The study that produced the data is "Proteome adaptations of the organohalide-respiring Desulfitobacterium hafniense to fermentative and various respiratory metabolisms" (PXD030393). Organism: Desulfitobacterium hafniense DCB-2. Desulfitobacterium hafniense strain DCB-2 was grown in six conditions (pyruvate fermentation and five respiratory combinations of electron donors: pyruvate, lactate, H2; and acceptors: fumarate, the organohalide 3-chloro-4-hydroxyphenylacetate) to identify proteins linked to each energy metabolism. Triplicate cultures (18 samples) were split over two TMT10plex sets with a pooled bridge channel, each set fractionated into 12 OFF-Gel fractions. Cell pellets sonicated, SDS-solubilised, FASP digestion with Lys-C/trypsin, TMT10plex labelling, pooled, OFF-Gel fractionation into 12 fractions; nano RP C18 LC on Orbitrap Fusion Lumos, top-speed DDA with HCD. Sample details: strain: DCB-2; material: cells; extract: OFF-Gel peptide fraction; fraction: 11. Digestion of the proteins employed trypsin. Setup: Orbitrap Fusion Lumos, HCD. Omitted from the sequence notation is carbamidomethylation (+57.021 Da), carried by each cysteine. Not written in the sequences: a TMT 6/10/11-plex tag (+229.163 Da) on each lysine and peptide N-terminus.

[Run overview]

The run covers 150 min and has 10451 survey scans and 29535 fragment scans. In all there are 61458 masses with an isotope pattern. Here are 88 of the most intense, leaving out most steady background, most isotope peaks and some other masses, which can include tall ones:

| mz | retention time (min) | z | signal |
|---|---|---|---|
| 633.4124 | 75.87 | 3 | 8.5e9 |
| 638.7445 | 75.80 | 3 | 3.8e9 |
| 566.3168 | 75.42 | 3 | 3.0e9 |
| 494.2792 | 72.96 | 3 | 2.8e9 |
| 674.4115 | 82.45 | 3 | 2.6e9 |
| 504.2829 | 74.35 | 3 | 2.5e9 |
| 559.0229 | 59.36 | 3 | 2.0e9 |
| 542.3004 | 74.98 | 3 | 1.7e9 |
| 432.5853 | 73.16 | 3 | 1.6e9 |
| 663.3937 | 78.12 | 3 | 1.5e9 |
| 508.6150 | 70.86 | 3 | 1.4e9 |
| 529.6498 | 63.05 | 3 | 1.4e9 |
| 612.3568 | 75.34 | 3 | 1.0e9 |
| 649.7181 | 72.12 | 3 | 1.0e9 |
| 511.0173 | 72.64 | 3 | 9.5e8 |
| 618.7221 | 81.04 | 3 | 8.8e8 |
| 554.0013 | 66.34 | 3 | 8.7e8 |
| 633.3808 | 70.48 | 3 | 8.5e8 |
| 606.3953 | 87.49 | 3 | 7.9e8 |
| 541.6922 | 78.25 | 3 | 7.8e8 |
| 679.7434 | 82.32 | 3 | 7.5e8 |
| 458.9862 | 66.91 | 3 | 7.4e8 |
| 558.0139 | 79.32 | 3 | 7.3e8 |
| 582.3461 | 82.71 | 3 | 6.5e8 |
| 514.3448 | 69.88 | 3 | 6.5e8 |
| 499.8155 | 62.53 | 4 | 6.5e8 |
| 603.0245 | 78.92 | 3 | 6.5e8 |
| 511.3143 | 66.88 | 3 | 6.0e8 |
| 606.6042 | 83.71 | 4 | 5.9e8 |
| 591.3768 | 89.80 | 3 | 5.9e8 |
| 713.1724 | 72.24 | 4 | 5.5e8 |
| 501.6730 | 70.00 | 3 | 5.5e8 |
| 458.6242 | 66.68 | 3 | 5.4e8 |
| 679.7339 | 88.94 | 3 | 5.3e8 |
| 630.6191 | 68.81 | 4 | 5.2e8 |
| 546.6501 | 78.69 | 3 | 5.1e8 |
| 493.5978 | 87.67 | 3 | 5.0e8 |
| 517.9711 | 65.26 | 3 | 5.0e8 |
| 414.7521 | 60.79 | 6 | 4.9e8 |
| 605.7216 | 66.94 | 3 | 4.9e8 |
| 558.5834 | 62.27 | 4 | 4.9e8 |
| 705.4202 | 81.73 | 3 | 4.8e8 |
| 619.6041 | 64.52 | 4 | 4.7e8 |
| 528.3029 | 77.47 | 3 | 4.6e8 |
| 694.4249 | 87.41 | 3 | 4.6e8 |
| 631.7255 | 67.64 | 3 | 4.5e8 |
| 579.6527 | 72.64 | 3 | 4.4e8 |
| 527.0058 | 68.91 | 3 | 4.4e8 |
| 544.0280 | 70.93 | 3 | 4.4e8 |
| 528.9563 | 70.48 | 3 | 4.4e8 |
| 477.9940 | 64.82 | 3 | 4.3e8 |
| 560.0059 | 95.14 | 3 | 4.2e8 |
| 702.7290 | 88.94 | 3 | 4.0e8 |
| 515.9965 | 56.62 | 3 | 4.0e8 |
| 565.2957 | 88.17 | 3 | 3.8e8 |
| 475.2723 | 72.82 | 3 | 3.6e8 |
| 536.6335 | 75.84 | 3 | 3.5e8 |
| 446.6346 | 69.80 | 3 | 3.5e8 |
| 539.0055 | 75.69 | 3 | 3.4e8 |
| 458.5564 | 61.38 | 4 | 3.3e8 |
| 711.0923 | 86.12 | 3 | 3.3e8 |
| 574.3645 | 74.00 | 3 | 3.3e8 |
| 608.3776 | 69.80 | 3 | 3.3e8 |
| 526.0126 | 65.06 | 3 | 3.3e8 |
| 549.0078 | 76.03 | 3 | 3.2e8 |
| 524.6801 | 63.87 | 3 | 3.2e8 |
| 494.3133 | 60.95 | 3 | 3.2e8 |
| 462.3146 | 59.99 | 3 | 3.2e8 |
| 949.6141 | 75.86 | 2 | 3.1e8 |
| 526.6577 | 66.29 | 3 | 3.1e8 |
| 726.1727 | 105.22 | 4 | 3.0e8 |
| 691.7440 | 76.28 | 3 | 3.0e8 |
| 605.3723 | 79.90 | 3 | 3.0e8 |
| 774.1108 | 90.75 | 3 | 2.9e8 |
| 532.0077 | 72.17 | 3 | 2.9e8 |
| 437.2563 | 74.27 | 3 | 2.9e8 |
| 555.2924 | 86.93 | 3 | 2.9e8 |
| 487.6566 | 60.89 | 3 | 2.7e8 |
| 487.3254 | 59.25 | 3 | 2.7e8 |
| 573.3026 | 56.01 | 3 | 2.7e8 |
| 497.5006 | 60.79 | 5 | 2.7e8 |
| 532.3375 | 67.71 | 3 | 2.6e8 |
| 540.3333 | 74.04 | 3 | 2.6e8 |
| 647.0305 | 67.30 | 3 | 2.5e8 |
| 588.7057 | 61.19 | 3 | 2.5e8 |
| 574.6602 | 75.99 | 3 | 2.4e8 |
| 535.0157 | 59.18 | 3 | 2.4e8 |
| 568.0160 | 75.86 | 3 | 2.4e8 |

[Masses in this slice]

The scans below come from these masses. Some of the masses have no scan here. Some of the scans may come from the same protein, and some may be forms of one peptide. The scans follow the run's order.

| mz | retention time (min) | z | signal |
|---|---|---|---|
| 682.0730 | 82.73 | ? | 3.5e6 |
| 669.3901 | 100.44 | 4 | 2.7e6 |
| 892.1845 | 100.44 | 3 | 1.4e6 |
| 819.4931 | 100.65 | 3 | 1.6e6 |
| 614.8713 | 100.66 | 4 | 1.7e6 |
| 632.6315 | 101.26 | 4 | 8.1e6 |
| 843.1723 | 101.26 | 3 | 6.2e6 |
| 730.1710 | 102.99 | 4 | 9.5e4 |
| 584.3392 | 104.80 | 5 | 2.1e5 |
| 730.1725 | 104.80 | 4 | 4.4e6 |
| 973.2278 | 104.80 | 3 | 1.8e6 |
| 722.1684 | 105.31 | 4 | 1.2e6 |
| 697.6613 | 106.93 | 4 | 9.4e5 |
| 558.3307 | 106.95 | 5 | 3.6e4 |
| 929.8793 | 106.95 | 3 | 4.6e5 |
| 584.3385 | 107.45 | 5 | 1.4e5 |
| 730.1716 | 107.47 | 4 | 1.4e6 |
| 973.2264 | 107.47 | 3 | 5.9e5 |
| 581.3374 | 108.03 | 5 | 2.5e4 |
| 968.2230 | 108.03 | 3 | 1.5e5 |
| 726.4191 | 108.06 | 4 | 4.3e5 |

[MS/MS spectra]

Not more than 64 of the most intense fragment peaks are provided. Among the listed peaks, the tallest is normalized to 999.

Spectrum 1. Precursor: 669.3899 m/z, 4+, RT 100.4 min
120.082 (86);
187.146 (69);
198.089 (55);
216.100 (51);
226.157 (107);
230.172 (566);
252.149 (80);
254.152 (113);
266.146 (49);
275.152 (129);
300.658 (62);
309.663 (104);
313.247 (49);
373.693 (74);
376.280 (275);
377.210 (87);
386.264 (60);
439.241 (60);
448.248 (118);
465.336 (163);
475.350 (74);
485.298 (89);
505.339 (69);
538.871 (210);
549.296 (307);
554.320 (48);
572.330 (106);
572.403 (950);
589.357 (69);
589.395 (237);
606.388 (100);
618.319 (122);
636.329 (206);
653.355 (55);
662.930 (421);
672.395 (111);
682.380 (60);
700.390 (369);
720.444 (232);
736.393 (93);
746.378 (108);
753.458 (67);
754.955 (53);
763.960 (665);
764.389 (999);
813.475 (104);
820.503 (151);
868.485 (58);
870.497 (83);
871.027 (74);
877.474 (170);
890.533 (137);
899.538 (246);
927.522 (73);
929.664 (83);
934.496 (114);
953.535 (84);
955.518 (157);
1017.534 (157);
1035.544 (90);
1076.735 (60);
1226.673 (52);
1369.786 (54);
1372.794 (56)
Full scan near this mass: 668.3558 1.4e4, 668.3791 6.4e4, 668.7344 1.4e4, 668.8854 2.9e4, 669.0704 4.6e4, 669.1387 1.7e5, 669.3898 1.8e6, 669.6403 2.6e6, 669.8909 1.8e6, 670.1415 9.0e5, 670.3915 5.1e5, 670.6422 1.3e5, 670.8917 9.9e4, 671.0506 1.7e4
Top candidate: M[Oxidation]ATSQIGTLSDFTFKPVK (almost certain, 99%)
Source protein: Putative cell wall binding repeat 2-containing protein (Dhaf_4483, B8FWI6)
Fragment ions:
immonium F 120.082
int(SQ-H2O) 198.089
int(SQ) 216.100
tag ion 230.172
y1 376.280
b1 377.210
b2 448.248
y4^2 465.336
y2 475.350
b3-CH4SO 485.298
int(FK) 505.339
y5^2 538.871
b3 549.296
b4-CH4SO 572.330
y3 572.403
y6^2 589.395
int(TFK) 606.388
b4-H2O 618.319
b4 636.329
y7^2 662.930
b5-CH4SO 700.390
y8^2 720.444
a5 736.393
b5-H2O 746.378
int(FTFK) 753.458
y9-H2O^2 754.955
y9^2 763.960
b5 764.389
b6-CH4SO 813.475
y10^2 820.503
b7-CH4SO 870.497
y11^2 871.027
b6 877.474
y12-H2O^2 890.533
y12^2 899.538
y4 929.664
b7 934.496
b8-H2O 1017.534
b8 1035.544
y5 1076.735

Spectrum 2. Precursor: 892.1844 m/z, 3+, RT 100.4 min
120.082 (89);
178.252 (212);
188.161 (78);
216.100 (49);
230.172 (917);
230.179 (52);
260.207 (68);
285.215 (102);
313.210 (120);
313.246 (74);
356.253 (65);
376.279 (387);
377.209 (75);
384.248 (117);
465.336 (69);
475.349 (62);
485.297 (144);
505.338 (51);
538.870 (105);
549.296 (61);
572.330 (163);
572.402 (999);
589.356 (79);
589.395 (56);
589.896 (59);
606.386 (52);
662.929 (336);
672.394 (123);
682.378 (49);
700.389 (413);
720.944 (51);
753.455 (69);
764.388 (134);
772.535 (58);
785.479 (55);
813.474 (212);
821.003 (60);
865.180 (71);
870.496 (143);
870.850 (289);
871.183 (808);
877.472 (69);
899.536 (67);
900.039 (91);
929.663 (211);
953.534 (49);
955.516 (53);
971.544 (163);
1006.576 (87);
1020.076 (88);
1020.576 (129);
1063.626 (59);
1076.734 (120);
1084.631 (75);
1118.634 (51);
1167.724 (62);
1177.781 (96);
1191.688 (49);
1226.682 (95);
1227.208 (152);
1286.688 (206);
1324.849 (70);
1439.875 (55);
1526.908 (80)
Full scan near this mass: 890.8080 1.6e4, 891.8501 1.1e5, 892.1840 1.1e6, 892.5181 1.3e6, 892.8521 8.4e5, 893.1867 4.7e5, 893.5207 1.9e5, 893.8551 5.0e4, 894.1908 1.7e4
The same neutral mass as scan 1, in a different charge state and at about the same time. Shared peaks include that scan's y3, y4, y4^2, y5, y5^2, y6^2, y7^2 and y12^2.
Top candidate: M[Oxidation]ATSQIGTLSDFTFKPVK (almost certain, 99%)
Source protein: Putative cell wall binding repeat 2-containing protein (Dhaf_4483, B8FWI6)
Fragment ions:
immonium F 120.082
tag ion 230.172
y1 376.279
b1 377.209
b2-CH4SO 384.248
y4^2 465.336
y2 475.349
b3-CH4SO 485.297
y5^2 538.870
b3 549.296
b4-CH4SO 572.330
y3 572.402
y6^2 589.395
y6^2 iso1 589.896
int(TFK) 606.386
y7^2 662.929
b5-CH4SO 700.389
int(FTFK) 753.455
b5 764.388
b6-CH4SO 813.474
b7-CH4SO 870.496
prec-CH4SO^3 870.850
prec-CH4SO^3 iso1 871.183
b6 877.472
y12^2 899.536
y12^2 iso1 900.039
y4 929.663
b8-CH4SO 971.544
y15^2 1063.626
y5 1076.734
b9-CH4SO 1084.631
y6 1177.781
b11-CH4SO 1286.688
y7 1324.849
y8 1439.875
y9 1526.908

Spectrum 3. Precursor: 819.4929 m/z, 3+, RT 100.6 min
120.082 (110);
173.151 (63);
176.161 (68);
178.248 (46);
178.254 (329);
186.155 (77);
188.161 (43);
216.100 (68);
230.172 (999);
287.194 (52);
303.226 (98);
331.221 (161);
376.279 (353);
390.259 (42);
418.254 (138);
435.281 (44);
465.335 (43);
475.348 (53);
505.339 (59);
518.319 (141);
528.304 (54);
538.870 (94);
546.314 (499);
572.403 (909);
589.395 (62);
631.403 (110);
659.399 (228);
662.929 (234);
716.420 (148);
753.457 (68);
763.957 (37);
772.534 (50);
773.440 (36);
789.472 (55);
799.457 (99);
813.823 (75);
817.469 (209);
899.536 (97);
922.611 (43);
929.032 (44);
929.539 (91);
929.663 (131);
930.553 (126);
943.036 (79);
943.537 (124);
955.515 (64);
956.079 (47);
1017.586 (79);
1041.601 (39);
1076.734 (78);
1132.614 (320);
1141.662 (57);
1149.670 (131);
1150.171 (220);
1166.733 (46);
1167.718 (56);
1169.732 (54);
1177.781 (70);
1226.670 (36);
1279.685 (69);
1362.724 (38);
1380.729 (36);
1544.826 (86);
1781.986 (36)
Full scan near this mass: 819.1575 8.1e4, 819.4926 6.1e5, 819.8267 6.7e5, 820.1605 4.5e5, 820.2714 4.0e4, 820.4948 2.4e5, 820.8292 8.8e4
Relative to scan 1, this peptide measures about 218.07 Da lighter. The peaks in common include that scan's y4, y4^2, y5, y5^2, y6^2, y7^2, y9^2 and y12^2. Shifted by that mass: scan 1's b3 to 331.221 (b1 here), b4 to 418.254 (b2 here), b5 to 546.314 (b3 here), b6 to 659.399 (b4 here), b7 to 716.420 (b5 here).
Top candidate: TSQIGTLSDFTFKPVK (almost certain, 99%)
Source protein: Putative cell wall binding repeat 2-containing protein (Dhaf_4483, B8FWI6)
Fragment ions:
immonium F 120.082
int(SQ) 216.100
tag ion 230.172
a1 303.226
b1 331.221
y1 376.279
a2 390.259
b2 418.254
y4^2 465.335
y2 475.348
int(FK) 505.339
a3 518.319
b3-H2O 528.304
y5^2 538.870
b3 546.314
y3 572.403
y6^2 589.395
a4 631.403
b4 659.399
y7^2 662.929
b5 716.420
int(FTFK) 753.457
y9^2 763.957
a6 789.472
b6-H2O 799.457
prec-NH3^3 813.823
b6 817.469
y12^2 899.536
y4 929.663
b7 930.553
b13^2 943.036
b13^2 iso1 943.537
y13^2 956.079
b8 1017.586
y5 1076.734
b9 1132.614
y6 1177.781
b10 1279.685
b11-H2O 1362.724
b11 1380.729

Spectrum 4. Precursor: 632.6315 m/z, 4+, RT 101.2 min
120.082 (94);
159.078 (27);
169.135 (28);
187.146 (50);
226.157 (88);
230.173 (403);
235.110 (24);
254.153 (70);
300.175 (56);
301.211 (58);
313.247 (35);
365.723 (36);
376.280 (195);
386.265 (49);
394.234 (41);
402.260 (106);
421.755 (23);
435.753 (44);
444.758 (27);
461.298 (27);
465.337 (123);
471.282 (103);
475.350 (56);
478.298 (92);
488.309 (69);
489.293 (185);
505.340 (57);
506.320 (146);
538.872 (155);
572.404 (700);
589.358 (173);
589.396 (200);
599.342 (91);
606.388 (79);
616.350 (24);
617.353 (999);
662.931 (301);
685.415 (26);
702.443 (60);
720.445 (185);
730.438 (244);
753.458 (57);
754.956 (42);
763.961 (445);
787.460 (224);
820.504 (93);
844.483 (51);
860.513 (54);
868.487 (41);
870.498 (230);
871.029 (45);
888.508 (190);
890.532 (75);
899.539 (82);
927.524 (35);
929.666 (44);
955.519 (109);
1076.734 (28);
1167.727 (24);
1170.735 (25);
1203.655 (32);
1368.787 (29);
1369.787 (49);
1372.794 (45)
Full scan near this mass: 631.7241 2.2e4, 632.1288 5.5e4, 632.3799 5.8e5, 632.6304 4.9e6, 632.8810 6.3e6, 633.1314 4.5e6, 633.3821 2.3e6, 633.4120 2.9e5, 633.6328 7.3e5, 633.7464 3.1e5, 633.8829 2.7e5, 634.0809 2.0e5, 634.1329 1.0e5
Against scan 3, the neutral mass is about 71.04 Da heavier. Recurring here: scan 3's y4, y4^2, y5, y5^2, y6^2, y7^2, y9^2 and y12^2. Shifted by that mass: scan 3's b1 to 402.260 (b2 here), b2 to 489.293 (b3 here), b3 to 617.353 (b4 here), b4 to 730.438 (b5 here), b5 to 787.460 (b6 here).
Top candidate: ATSQIGTLSDFTFKPVK (almost certain, 99%)
Source protein: Putative cell wall binding repeat 2-containing protein (Dhaf_4483, B8FWI6)
Fragment ions:
immonium F 120.082
int(GT) 159.078
tag ion 230.173
b1 301.211
y1 376.280
b2 402.260
a3 461.298
y4^2 465.337
b3-H2O 471.282
y2 475.350
b3 489.293
int(FK) 505.340
y5^2 538.872
y3 572.404
a4 589.358
y6^2 589.396
b4-H2O 599.342
int(TFK) 606.388
b4 617.353
y7^2 662.931
a5 702.443
y8^2 720.445
b5 730.438
int(FTFK) 753.458
y9-H2O^2 754.956
y9^2 763.961
b6 787.460
y10^2 820.504
a7 860.513
b7-H2O 870.498
y11^2 871.029
b7 888.508
y12-H2O^2 890.532
y12^2 899.539
y4 929.666
y5 1076.734
b10 1203.655

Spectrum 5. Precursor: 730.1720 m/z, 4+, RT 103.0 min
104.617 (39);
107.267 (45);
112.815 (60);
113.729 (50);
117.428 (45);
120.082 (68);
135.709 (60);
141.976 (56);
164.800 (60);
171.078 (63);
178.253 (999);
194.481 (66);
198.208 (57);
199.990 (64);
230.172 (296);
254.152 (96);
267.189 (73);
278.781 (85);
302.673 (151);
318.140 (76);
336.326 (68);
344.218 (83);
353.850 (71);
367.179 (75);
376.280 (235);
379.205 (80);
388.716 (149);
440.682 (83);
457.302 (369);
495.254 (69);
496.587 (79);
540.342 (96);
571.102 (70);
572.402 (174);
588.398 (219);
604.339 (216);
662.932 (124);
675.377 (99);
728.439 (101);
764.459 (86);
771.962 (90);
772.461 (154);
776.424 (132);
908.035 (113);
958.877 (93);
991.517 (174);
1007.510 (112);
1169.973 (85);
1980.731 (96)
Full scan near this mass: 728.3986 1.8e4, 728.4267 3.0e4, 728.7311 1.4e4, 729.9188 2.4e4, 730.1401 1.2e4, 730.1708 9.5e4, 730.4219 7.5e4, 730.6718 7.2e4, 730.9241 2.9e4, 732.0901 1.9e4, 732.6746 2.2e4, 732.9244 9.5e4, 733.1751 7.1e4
Top candidate: NLM[Oxidation]ATSQIGTLSDFTFKP[Oxidation]VK (about even, 45%)
Source protein: Putative cell wall binding repeat 2-containing protein (Dhaf_4483, B8FWI6), if the peptide is right
Fragment ions:
immonium F 120.082
tag ion 230.172
b1 344.218
y1 376.280
b2 457.302
b3-CH4SO 540.342
y3 588.398
b3 604.339
b4 675.377
y8^2 728.439
y9^2 771.962
y9^2 iso1 772.461
b5 776.424
b7 991.517

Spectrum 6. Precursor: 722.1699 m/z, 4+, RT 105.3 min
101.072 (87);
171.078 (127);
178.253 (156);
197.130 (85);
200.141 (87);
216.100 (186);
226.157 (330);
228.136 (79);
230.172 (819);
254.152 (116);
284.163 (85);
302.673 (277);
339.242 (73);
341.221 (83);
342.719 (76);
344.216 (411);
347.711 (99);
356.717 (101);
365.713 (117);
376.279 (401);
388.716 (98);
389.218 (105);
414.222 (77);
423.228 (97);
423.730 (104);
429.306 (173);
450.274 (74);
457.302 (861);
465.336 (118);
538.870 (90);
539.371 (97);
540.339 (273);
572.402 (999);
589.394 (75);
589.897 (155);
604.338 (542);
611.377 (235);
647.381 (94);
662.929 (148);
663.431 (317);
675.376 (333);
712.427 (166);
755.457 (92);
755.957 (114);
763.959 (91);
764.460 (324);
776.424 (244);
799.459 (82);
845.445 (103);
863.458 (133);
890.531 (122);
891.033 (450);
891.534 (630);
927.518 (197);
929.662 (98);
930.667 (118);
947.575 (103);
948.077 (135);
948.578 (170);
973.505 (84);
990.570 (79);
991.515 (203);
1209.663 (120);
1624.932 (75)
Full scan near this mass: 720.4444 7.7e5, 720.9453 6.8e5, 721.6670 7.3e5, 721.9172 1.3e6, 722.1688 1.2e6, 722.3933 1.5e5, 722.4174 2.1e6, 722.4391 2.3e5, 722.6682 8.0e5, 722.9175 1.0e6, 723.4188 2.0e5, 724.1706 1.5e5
Compared with scan 4, the neutral mass is about 358.15 Da heavier. The peaks in common include that scan's y1, y3, y4, y4^2, y5^2, y6^2, y7^2 and y9^2.
Top candidate: NLMATSQIGTLSDFTFKPVK (highly likely, 90%)
Source protein: Putative cell wall binding repeat 2-containing protein (Dhaf_4483, B8FWI6)
Fragment ions:
immonium Q 101.072
tag ion 230.172
b1 344.216
y1 376.279
a2 429.306
b2 457.302
y4^2 465.336
y5^2 538.870
y5^2 iso1 539.371
y3 572.402
y6^2 589.394
y7^2 662.929
y9^2 763.959
y12-H2O^2 890.531
y4 929.662
y13-NH3^2 947.575
y13-NH3^2 iso1 948.077
y13-NH3^2 iso2 948.578

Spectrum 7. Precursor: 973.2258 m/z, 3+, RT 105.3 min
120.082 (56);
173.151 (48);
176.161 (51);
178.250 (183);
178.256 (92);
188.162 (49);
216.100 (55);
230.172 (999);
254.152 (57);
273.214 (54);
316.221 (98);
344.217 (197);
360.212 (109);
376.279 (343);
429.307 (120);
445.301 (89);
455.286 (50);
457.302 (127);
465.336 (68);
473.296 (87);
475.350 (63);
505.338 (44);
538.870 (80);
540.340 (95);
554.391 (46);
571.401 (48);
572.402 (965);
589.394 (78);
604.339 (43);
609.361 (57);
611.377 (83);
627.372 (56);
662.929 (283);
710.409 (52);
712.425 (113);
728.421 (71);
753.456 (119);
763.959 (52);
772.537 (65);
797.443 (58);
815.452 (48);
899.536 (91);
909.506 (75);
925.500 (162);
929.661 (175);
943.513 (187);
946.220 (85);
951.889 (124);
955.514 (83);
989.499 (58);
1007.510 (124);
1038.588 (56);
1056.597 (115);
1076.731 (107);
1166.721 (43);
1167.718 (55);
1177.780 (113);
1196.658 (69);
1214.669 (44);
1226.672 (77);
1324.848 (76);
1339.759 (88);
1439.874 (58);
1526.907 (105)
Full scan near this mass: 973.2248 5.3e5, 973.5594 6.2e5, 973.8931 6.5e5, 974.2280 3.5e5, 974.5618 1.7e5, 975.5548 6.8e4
Relative to scan 6, this peptide measures about 32.01 Da heavier. Shared peaks include that scan's y1, y3, y4, y4^2, y5^2, y6^2, y7^2 and y9^2.
Top candidate: NLM[Dioxidation]ATSQIGTLSDFTFKPVK (highly likely, 85%)
Source protein: Putative cell wall binding repeat 2-containing protein (Dhaf_4483, B8FWI6)
Fragment ions:
immonium F 120.082
int(SQ) 216.100
tag ion 230.172
a1 316.221
b1 344.217
y1 376.279
a2 429.307
b2 457.302
y4^2 465.336
y2 475.350
int(FK) 505.338
y5^2 538.870
y3-H2O 554.391
y3 572.402
y6^2 589.394
y7^2 662.929
int(FTFK) 753.456
y9^2 763.959
y12^2 899.536
y4 929.661
b7-H2O 989.499
b7 1007.510
y5 1076.731
y6 1177.780
y7 1324.848
y8 1439.874
y9 1526.907

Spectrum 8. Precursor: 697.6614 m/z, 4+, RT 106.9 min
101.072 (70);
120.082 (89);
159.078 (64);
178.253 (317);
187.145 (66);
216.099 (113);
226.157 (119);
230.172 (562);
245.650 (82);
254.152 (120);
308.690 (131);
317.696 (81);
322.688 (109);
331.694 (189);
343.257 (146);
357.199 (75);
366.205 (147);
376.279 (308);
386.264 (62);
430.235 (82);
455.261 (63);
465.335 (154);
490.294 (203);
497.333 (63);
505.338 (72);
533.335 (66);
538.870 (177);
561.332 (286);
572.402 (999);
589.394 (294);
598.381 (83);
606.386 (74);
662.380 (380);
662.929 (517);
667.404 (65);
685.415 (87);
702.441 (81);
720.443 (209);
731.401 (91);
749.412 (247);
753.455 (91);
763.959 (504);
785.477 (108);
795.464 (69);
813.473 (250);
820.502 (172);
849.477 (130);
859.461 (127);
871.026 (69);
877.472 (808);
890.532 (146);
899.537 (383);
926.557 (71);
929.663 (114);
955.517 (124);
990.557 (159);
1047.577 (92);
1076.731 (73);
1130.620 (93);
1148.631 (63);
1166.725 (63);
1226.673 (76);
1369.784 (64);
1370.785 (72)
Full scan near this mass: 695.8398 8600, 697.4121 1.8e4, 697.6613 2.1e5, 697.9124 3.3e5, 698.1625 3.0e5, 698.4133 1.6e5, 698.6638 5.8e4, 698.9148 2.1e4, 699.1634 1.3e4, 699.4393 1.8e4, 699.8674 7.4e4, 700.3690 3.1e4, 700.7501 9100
Compared with scan 2, this peptide measures about 113.09 Da heavier. The peaks in common include scan 2's y3, y4, y4^2, y5, y5^2, y6^2, y7^2 and y12^2. Shifted by that mass: that scan's b1 to 490.294 (b2 here), b3 to 662.380 (b4 here), b5 to 877.472 (b6 here), b6 to 990.557 (b7 here).
Top candidate: LM[Oxidation]ATSQIGTLSDFTFKPVK (almost certain, 99%)
Source protein: Putative cell wall binding repeat 2-containing protein (Dhaf_4483, B8FWI6)
Fragment ions:
immonium Q 101.072
immonium F 120.082
int(GT) 159.078
int(SQ) 216.099
tag ion 230.172
b1 343.257
y1 376.279
int(TSQI) 430.235
y4^2 465.335
b2 490.294
b3-CH4SO 497.333
int(FK) 505.338
a3 533.335
y5^2 538.870
b3 561.332
y3 572.402
y6^2 589.394
b4-CH4SO 598.381
int(TFK) 606.386
b4 662.380
y7^2 662.929
b5-CH4SO 685.415
y8^2 720.443
b5-H2O 731.401
b5 749.412
int(FTFK) 753.455
y9^2 763.959
b6-CH4SO 813.473
y10^2 820.502
a6 849.477
b6-H2O 859.461
y11^2 871.026
b6 877.472
y12-H2O^2 890.532
y12^2 899.537
b7-CH4SO 926.557
y4 929.663
b7 990.557
b8 1047.577
y5 1076.731
b9-H2O 1130.620
b9 1148.631

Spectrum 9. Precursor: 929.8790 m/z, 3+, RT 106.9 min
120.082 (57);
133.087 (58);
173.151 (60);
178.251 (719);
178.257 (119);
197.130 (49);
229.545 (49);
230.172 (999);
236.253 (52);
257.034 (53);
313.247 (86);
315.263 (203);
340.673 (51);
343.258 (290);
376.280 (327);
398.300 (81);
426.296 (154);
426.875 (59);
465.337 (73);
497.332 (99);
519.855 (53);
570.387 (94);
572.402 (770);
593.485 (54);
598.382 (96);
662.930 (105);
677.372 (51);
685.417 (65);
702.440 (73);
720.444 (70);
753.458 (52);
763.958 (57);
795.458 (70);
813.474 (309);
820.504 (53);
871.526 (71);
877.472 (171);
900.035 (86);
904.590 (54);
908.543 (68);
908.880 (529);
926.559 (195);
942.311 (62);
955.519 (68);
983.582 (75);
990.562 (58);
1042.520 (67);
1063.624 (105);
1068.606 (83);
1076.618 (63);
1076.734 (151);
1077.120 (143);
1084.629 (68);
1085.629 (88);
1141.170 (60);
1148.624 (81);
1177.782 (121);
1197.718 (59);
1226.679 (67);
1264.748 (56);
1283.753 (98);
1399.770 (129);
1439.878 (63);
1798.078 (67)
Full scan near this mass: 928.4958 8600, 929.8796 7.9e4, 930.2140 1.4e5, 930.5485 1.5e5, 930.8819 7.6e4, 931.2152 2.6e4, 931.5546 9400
The same neutral mass as scan 8, in a different charge state and at about the same time. Recurring here: that scan's y1, y3, y4^2, y5, y7^2, y8^2, y9^2 and y10^2.
Top candidate: LM[Oxidation]ATSQIGTLSDFTFKPVK (almost certain, 99%)
Source protein: Putative cell wall binding repeat 2-containing protein (Dhaf_4483, B8FWI6)
Fragment ions:
immonium F 120.082
tag ion 230.172
a1 315.263
b1 343.258
y1 376.280
b2-CH4SO 426.296
y4^2 465.337
b3-CH4SO 497.332
y3 572.402
b4-CH4SO 598.382
y7^2 662.930
b5-CH4SO 685.417
y8^2 720.444
int(FTFK) 753.458
y9^2 763.958
b6-CH4SO 813.474
y10^2 820.504
b6 877.472
prec-CH4SO^3 908.543
b7-CH4SO 926.559
b8-CH4SO 983.582
b7 990.562
y15^2 1063.624
y5 1076.734
b9-CH4SO 1084.629
b9-CH4SO iso1 1085.629
b9 1148.624
y6 1177.782
b10-CH4SO 1197.718
b12-CH4SO 1399.770
y8 1439.878
y12 1798.078

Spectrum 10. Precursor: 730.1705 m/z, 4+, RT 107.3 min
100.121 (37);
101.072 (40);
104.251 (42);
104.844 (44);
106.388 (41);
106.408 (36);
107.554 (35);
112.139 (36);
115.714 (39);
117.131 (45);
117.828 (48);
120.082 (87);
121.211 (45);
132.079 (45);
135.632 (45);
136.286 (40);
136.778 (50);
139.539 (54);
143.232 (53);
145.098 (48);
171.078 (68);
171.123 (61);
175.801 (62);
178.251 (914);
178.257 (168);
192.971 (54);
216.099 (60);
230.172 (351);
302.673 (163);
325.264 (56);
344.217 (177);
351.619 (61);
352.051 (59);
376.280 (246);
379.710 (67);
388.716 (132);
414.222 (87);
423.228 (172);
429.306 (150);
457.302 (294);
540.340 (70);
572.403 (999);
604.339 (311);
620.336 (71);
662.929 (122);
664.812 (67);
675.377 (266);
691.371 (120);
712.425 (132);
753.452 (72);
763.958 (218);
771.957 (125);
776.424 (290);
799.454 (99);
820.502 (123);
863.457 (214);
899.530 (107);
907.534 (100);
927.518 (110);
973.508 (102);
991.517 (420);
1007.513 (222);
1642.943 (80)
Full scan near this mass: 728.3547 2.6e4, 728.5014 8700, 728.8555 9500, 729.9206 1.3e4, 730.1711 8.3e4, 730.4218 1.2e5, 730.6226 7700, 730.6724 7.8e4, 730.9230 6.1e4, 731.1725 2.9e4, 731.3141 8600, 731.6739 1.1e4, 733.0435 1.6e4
The same neutral mass as scan 7, at another charge, but 2 min later. The peaks in common include scan 7's b1, b2, b7, y1, y3, y7^2, y9^2 and y12^2.
Top candidate: NLM[Dioxidation]ATSQIGTLSDFTFKPVK (highly likely, 90%)
Source protein: Putative cell wall binding repeat 2-containing protein (Dhaf_4483, B8FWI6)
Fragment ions:
immonium Q 101.072
immonium F 120.082
tag ion 230.172
b1 344.217
y1 376.280
a2 429.306
b2 457.302
y3 572.403
b3 620.336
y7^2 662.929
b4 691.371
int(FTFK) 753.452
y9^2 763.958
y10^2 820.502
y12^2 899.530
b7 1007.513

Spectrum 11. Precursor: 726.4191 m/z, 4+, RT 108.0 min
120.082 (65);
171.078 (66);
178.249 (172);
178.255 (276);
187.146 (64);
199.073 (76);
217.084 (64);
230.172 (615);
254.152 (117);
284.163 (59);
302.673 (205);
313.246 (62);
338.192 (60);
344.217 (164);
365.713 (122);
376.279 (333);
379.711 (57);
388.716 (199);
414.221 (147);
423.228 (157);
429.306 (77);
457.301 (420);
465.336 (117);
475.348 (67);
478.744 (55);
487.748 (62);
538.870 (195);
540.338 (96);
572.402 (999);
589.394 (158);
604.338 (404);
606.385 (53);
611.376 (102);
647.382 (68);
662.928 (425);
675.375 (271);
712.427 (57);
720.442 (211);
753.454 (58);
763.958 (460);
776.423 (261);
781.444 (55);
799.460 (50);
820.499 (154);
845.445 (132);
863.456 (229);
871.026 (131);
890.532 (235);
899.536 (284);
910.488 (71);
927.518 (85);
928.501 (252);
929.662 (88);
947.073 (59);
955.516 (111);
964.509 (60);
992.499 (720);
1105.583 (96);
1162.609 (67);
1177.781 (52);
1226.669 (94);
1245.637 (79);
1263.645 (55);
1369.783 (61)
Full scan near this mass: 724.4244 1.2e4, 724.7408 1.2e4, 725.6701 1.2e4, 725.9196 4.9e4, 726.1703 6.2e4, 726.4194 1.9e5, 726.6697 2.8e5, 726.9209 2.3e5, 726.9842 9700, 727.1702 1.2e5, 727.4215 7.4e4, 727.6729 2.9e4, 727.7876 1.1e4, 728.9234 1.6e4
Against scan 6, this peptide measures about 17.00 Da heavier. The peaks in common include scan 6's y1, y3, y4, y4^2, y5^2, y6^2, y7^2 and y9^2.
Top candidate: NLM[Oxidation]ATSQ[Deamidated]IGTLSDFTFKPVK (almost certain, 99%)
Source protein: Putative cell wall binding repeat 2-containing protein (Dhaf_4483, B8FWI6)
Fragment ions:
immonium F 120.082
int(SQ[Deamidated]-H2O) 199.073
int(SQ[Deamidated]) 217.084
tag ion 230.172
b1 344.217
y1 376.279
a2 429.306
b2 457.301
y4^2 465.336
y2 475.348
y5^2 538.870
b3-CH4SO 540.338
y3 572.402
y6^2 589.394
b3 604.338
int(TFK) 606.385
b4-CH4SO 611.376
a4 647.382
y7^2 662.928
b4 675.375
b5-CH4SO 712.427
y8^2 720.442
int(FTFK) 753.454
y9^2 763.958
b5 776.423
b6-CH4SO 799.460
y10^2 820.499
b6-H2O 845.445
b6 863.456
y11^2 871.026
y12-H2O^2 890.532
y12^2 899.536
b7-CH4SO 928.501
y4 929.662
y13-H2O^2 947.073
a7 964.509
b7 992.499
b8 1105.583
b9 1162.609
y6 1177.781
b10-H2O 1245.637
b10 1263.645

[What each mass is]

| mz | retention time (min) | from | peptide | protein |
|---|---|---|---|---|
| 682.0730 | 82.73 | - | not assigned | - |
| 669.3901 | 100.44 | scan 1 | M[Oxidation]ATSQIGTLSDFTFKPVK | Putative cell wall binding repeat 2-containing protein (B8FWI6) |
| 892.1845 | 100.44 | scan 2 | M[Oxidation]ATSQIGTLSDFTFKPVK | Putative cell wall binding repeat 2-containing protein (B8FWI6) |
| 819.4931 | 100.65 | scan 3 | TSQIGTLSDFTFKPVK | Putative cell wall binding repeat 2-containing protein (B8FWI6) |
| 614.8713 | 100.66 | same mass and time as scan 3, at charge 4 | TSQIGTLSDFTFKPVK | Putative cell wall binding repeat 2-containing protein (B8FWI6) |
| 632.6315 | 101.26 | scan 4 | ATSQIGTLSDFTFKPVK | Putative cell wall binding repeat 2-containing protein (B8FWI6) |
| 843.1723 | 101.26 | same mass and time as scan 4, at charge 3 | ATSQIGTLSDFTFKPVK | Putative cell wall binding repeat 2-containing protein (B8FWI6) |
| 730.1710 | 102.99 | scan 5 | NLM[Oxidation]ATSQIGTLSDFTFKP[Oxidation]VK (only a guess) | Putative cell wall binding repeat 2-containing protein (B8FWI6), if the peptide is right |
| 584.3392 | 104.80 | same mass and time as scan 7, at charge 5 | NLM[Dioxidation]ATSQIGTLSDFTFKPVK | Putative cell wall binding repeat 2-containing protein (B8FWI6) |
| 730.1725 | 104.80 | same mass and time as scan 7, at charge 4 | NLM[Dioxidation]ATSQIGTLSDFTFKPVK | Putative cell wall binding repeat 2-containing protein (B8FWI6) |
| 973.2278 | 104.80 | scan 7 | NLM[Dioxidation]ATSQIGTLSDFTFKPVK | Putative cell wall binding repeat 2-containing protein (B8FWI6) |
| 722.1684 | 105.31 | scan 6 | NLMATSQIGTLSDFTFKPVK | Putative cell wall binding repeat 2-containing protein (B8FWI6) |
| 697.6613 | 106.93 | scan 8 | LM[Oxidation]ATSQIGTLSDFTFKPVK | Putative cell wall binding repeat 2-containing protein (B8FWI6) |
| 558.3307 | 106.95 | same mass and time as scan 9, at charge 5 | LM[Oxidation]ATSQIGTLSDFTFKPVK | Putative cell wall binding repeat 2-containing protein (B8FWI6) |
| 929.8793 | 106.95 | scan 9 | LM[Oxidation]ATSQIGTLSDFTFKPVK | Putative cell wall binding repeat 2-containing protein (B8FWI6) |
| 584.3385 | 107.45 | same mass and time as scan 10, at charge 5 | NLM[Dioxidation]ATSQIGTLSDFTFKPVK | Putative cell wall binding repeat 2-containing protein (B8FWI6) |
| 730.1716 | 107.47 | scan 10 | NLM[Dioxidation]ATSQIGTLSDFTFKPVK | Putative cell wall binding repeat 2-containing protein (B8FWI6) |
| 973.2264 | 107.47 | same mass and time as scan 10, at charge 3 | NLM[Dioxidation]ATSQIGTLSDFTFKPVK | Putative cell wall binding repeat 2-containing protein (B8FWI6) |
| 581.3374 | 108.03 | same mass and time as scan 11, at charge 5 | NLM[Oxidation]ATSQ[Deamidated]IGTLSDFTFKPVK | Putative cell wall binding repeat 2-containing protein (B8FWI6) |
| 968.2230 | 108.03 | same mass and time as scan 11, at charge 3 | NLM[Oxidation]ATSQ[Deamidated]IGTLSDFTFKPVK | Putative cell wall binding repeat 2-containing protein (B8FWI6) |
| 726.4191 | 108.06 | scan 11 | NLM[Oxidation]ATSQ[Deamidated]IGTLSDFTFKPVK | Putative cell wall binding repeat 2-containing protein (B8FWI6) |

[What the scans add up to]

- Scans 1, 2, 3, 4, 6, 7, 8, 9, 10 and 11: 5 peptides of Putative cell wall binding repeat 2-containing protein (Dhaf_4483, B8FWI6). These scans cover residues 494-513 of its 1135 residues. Scan 5 may belong here too.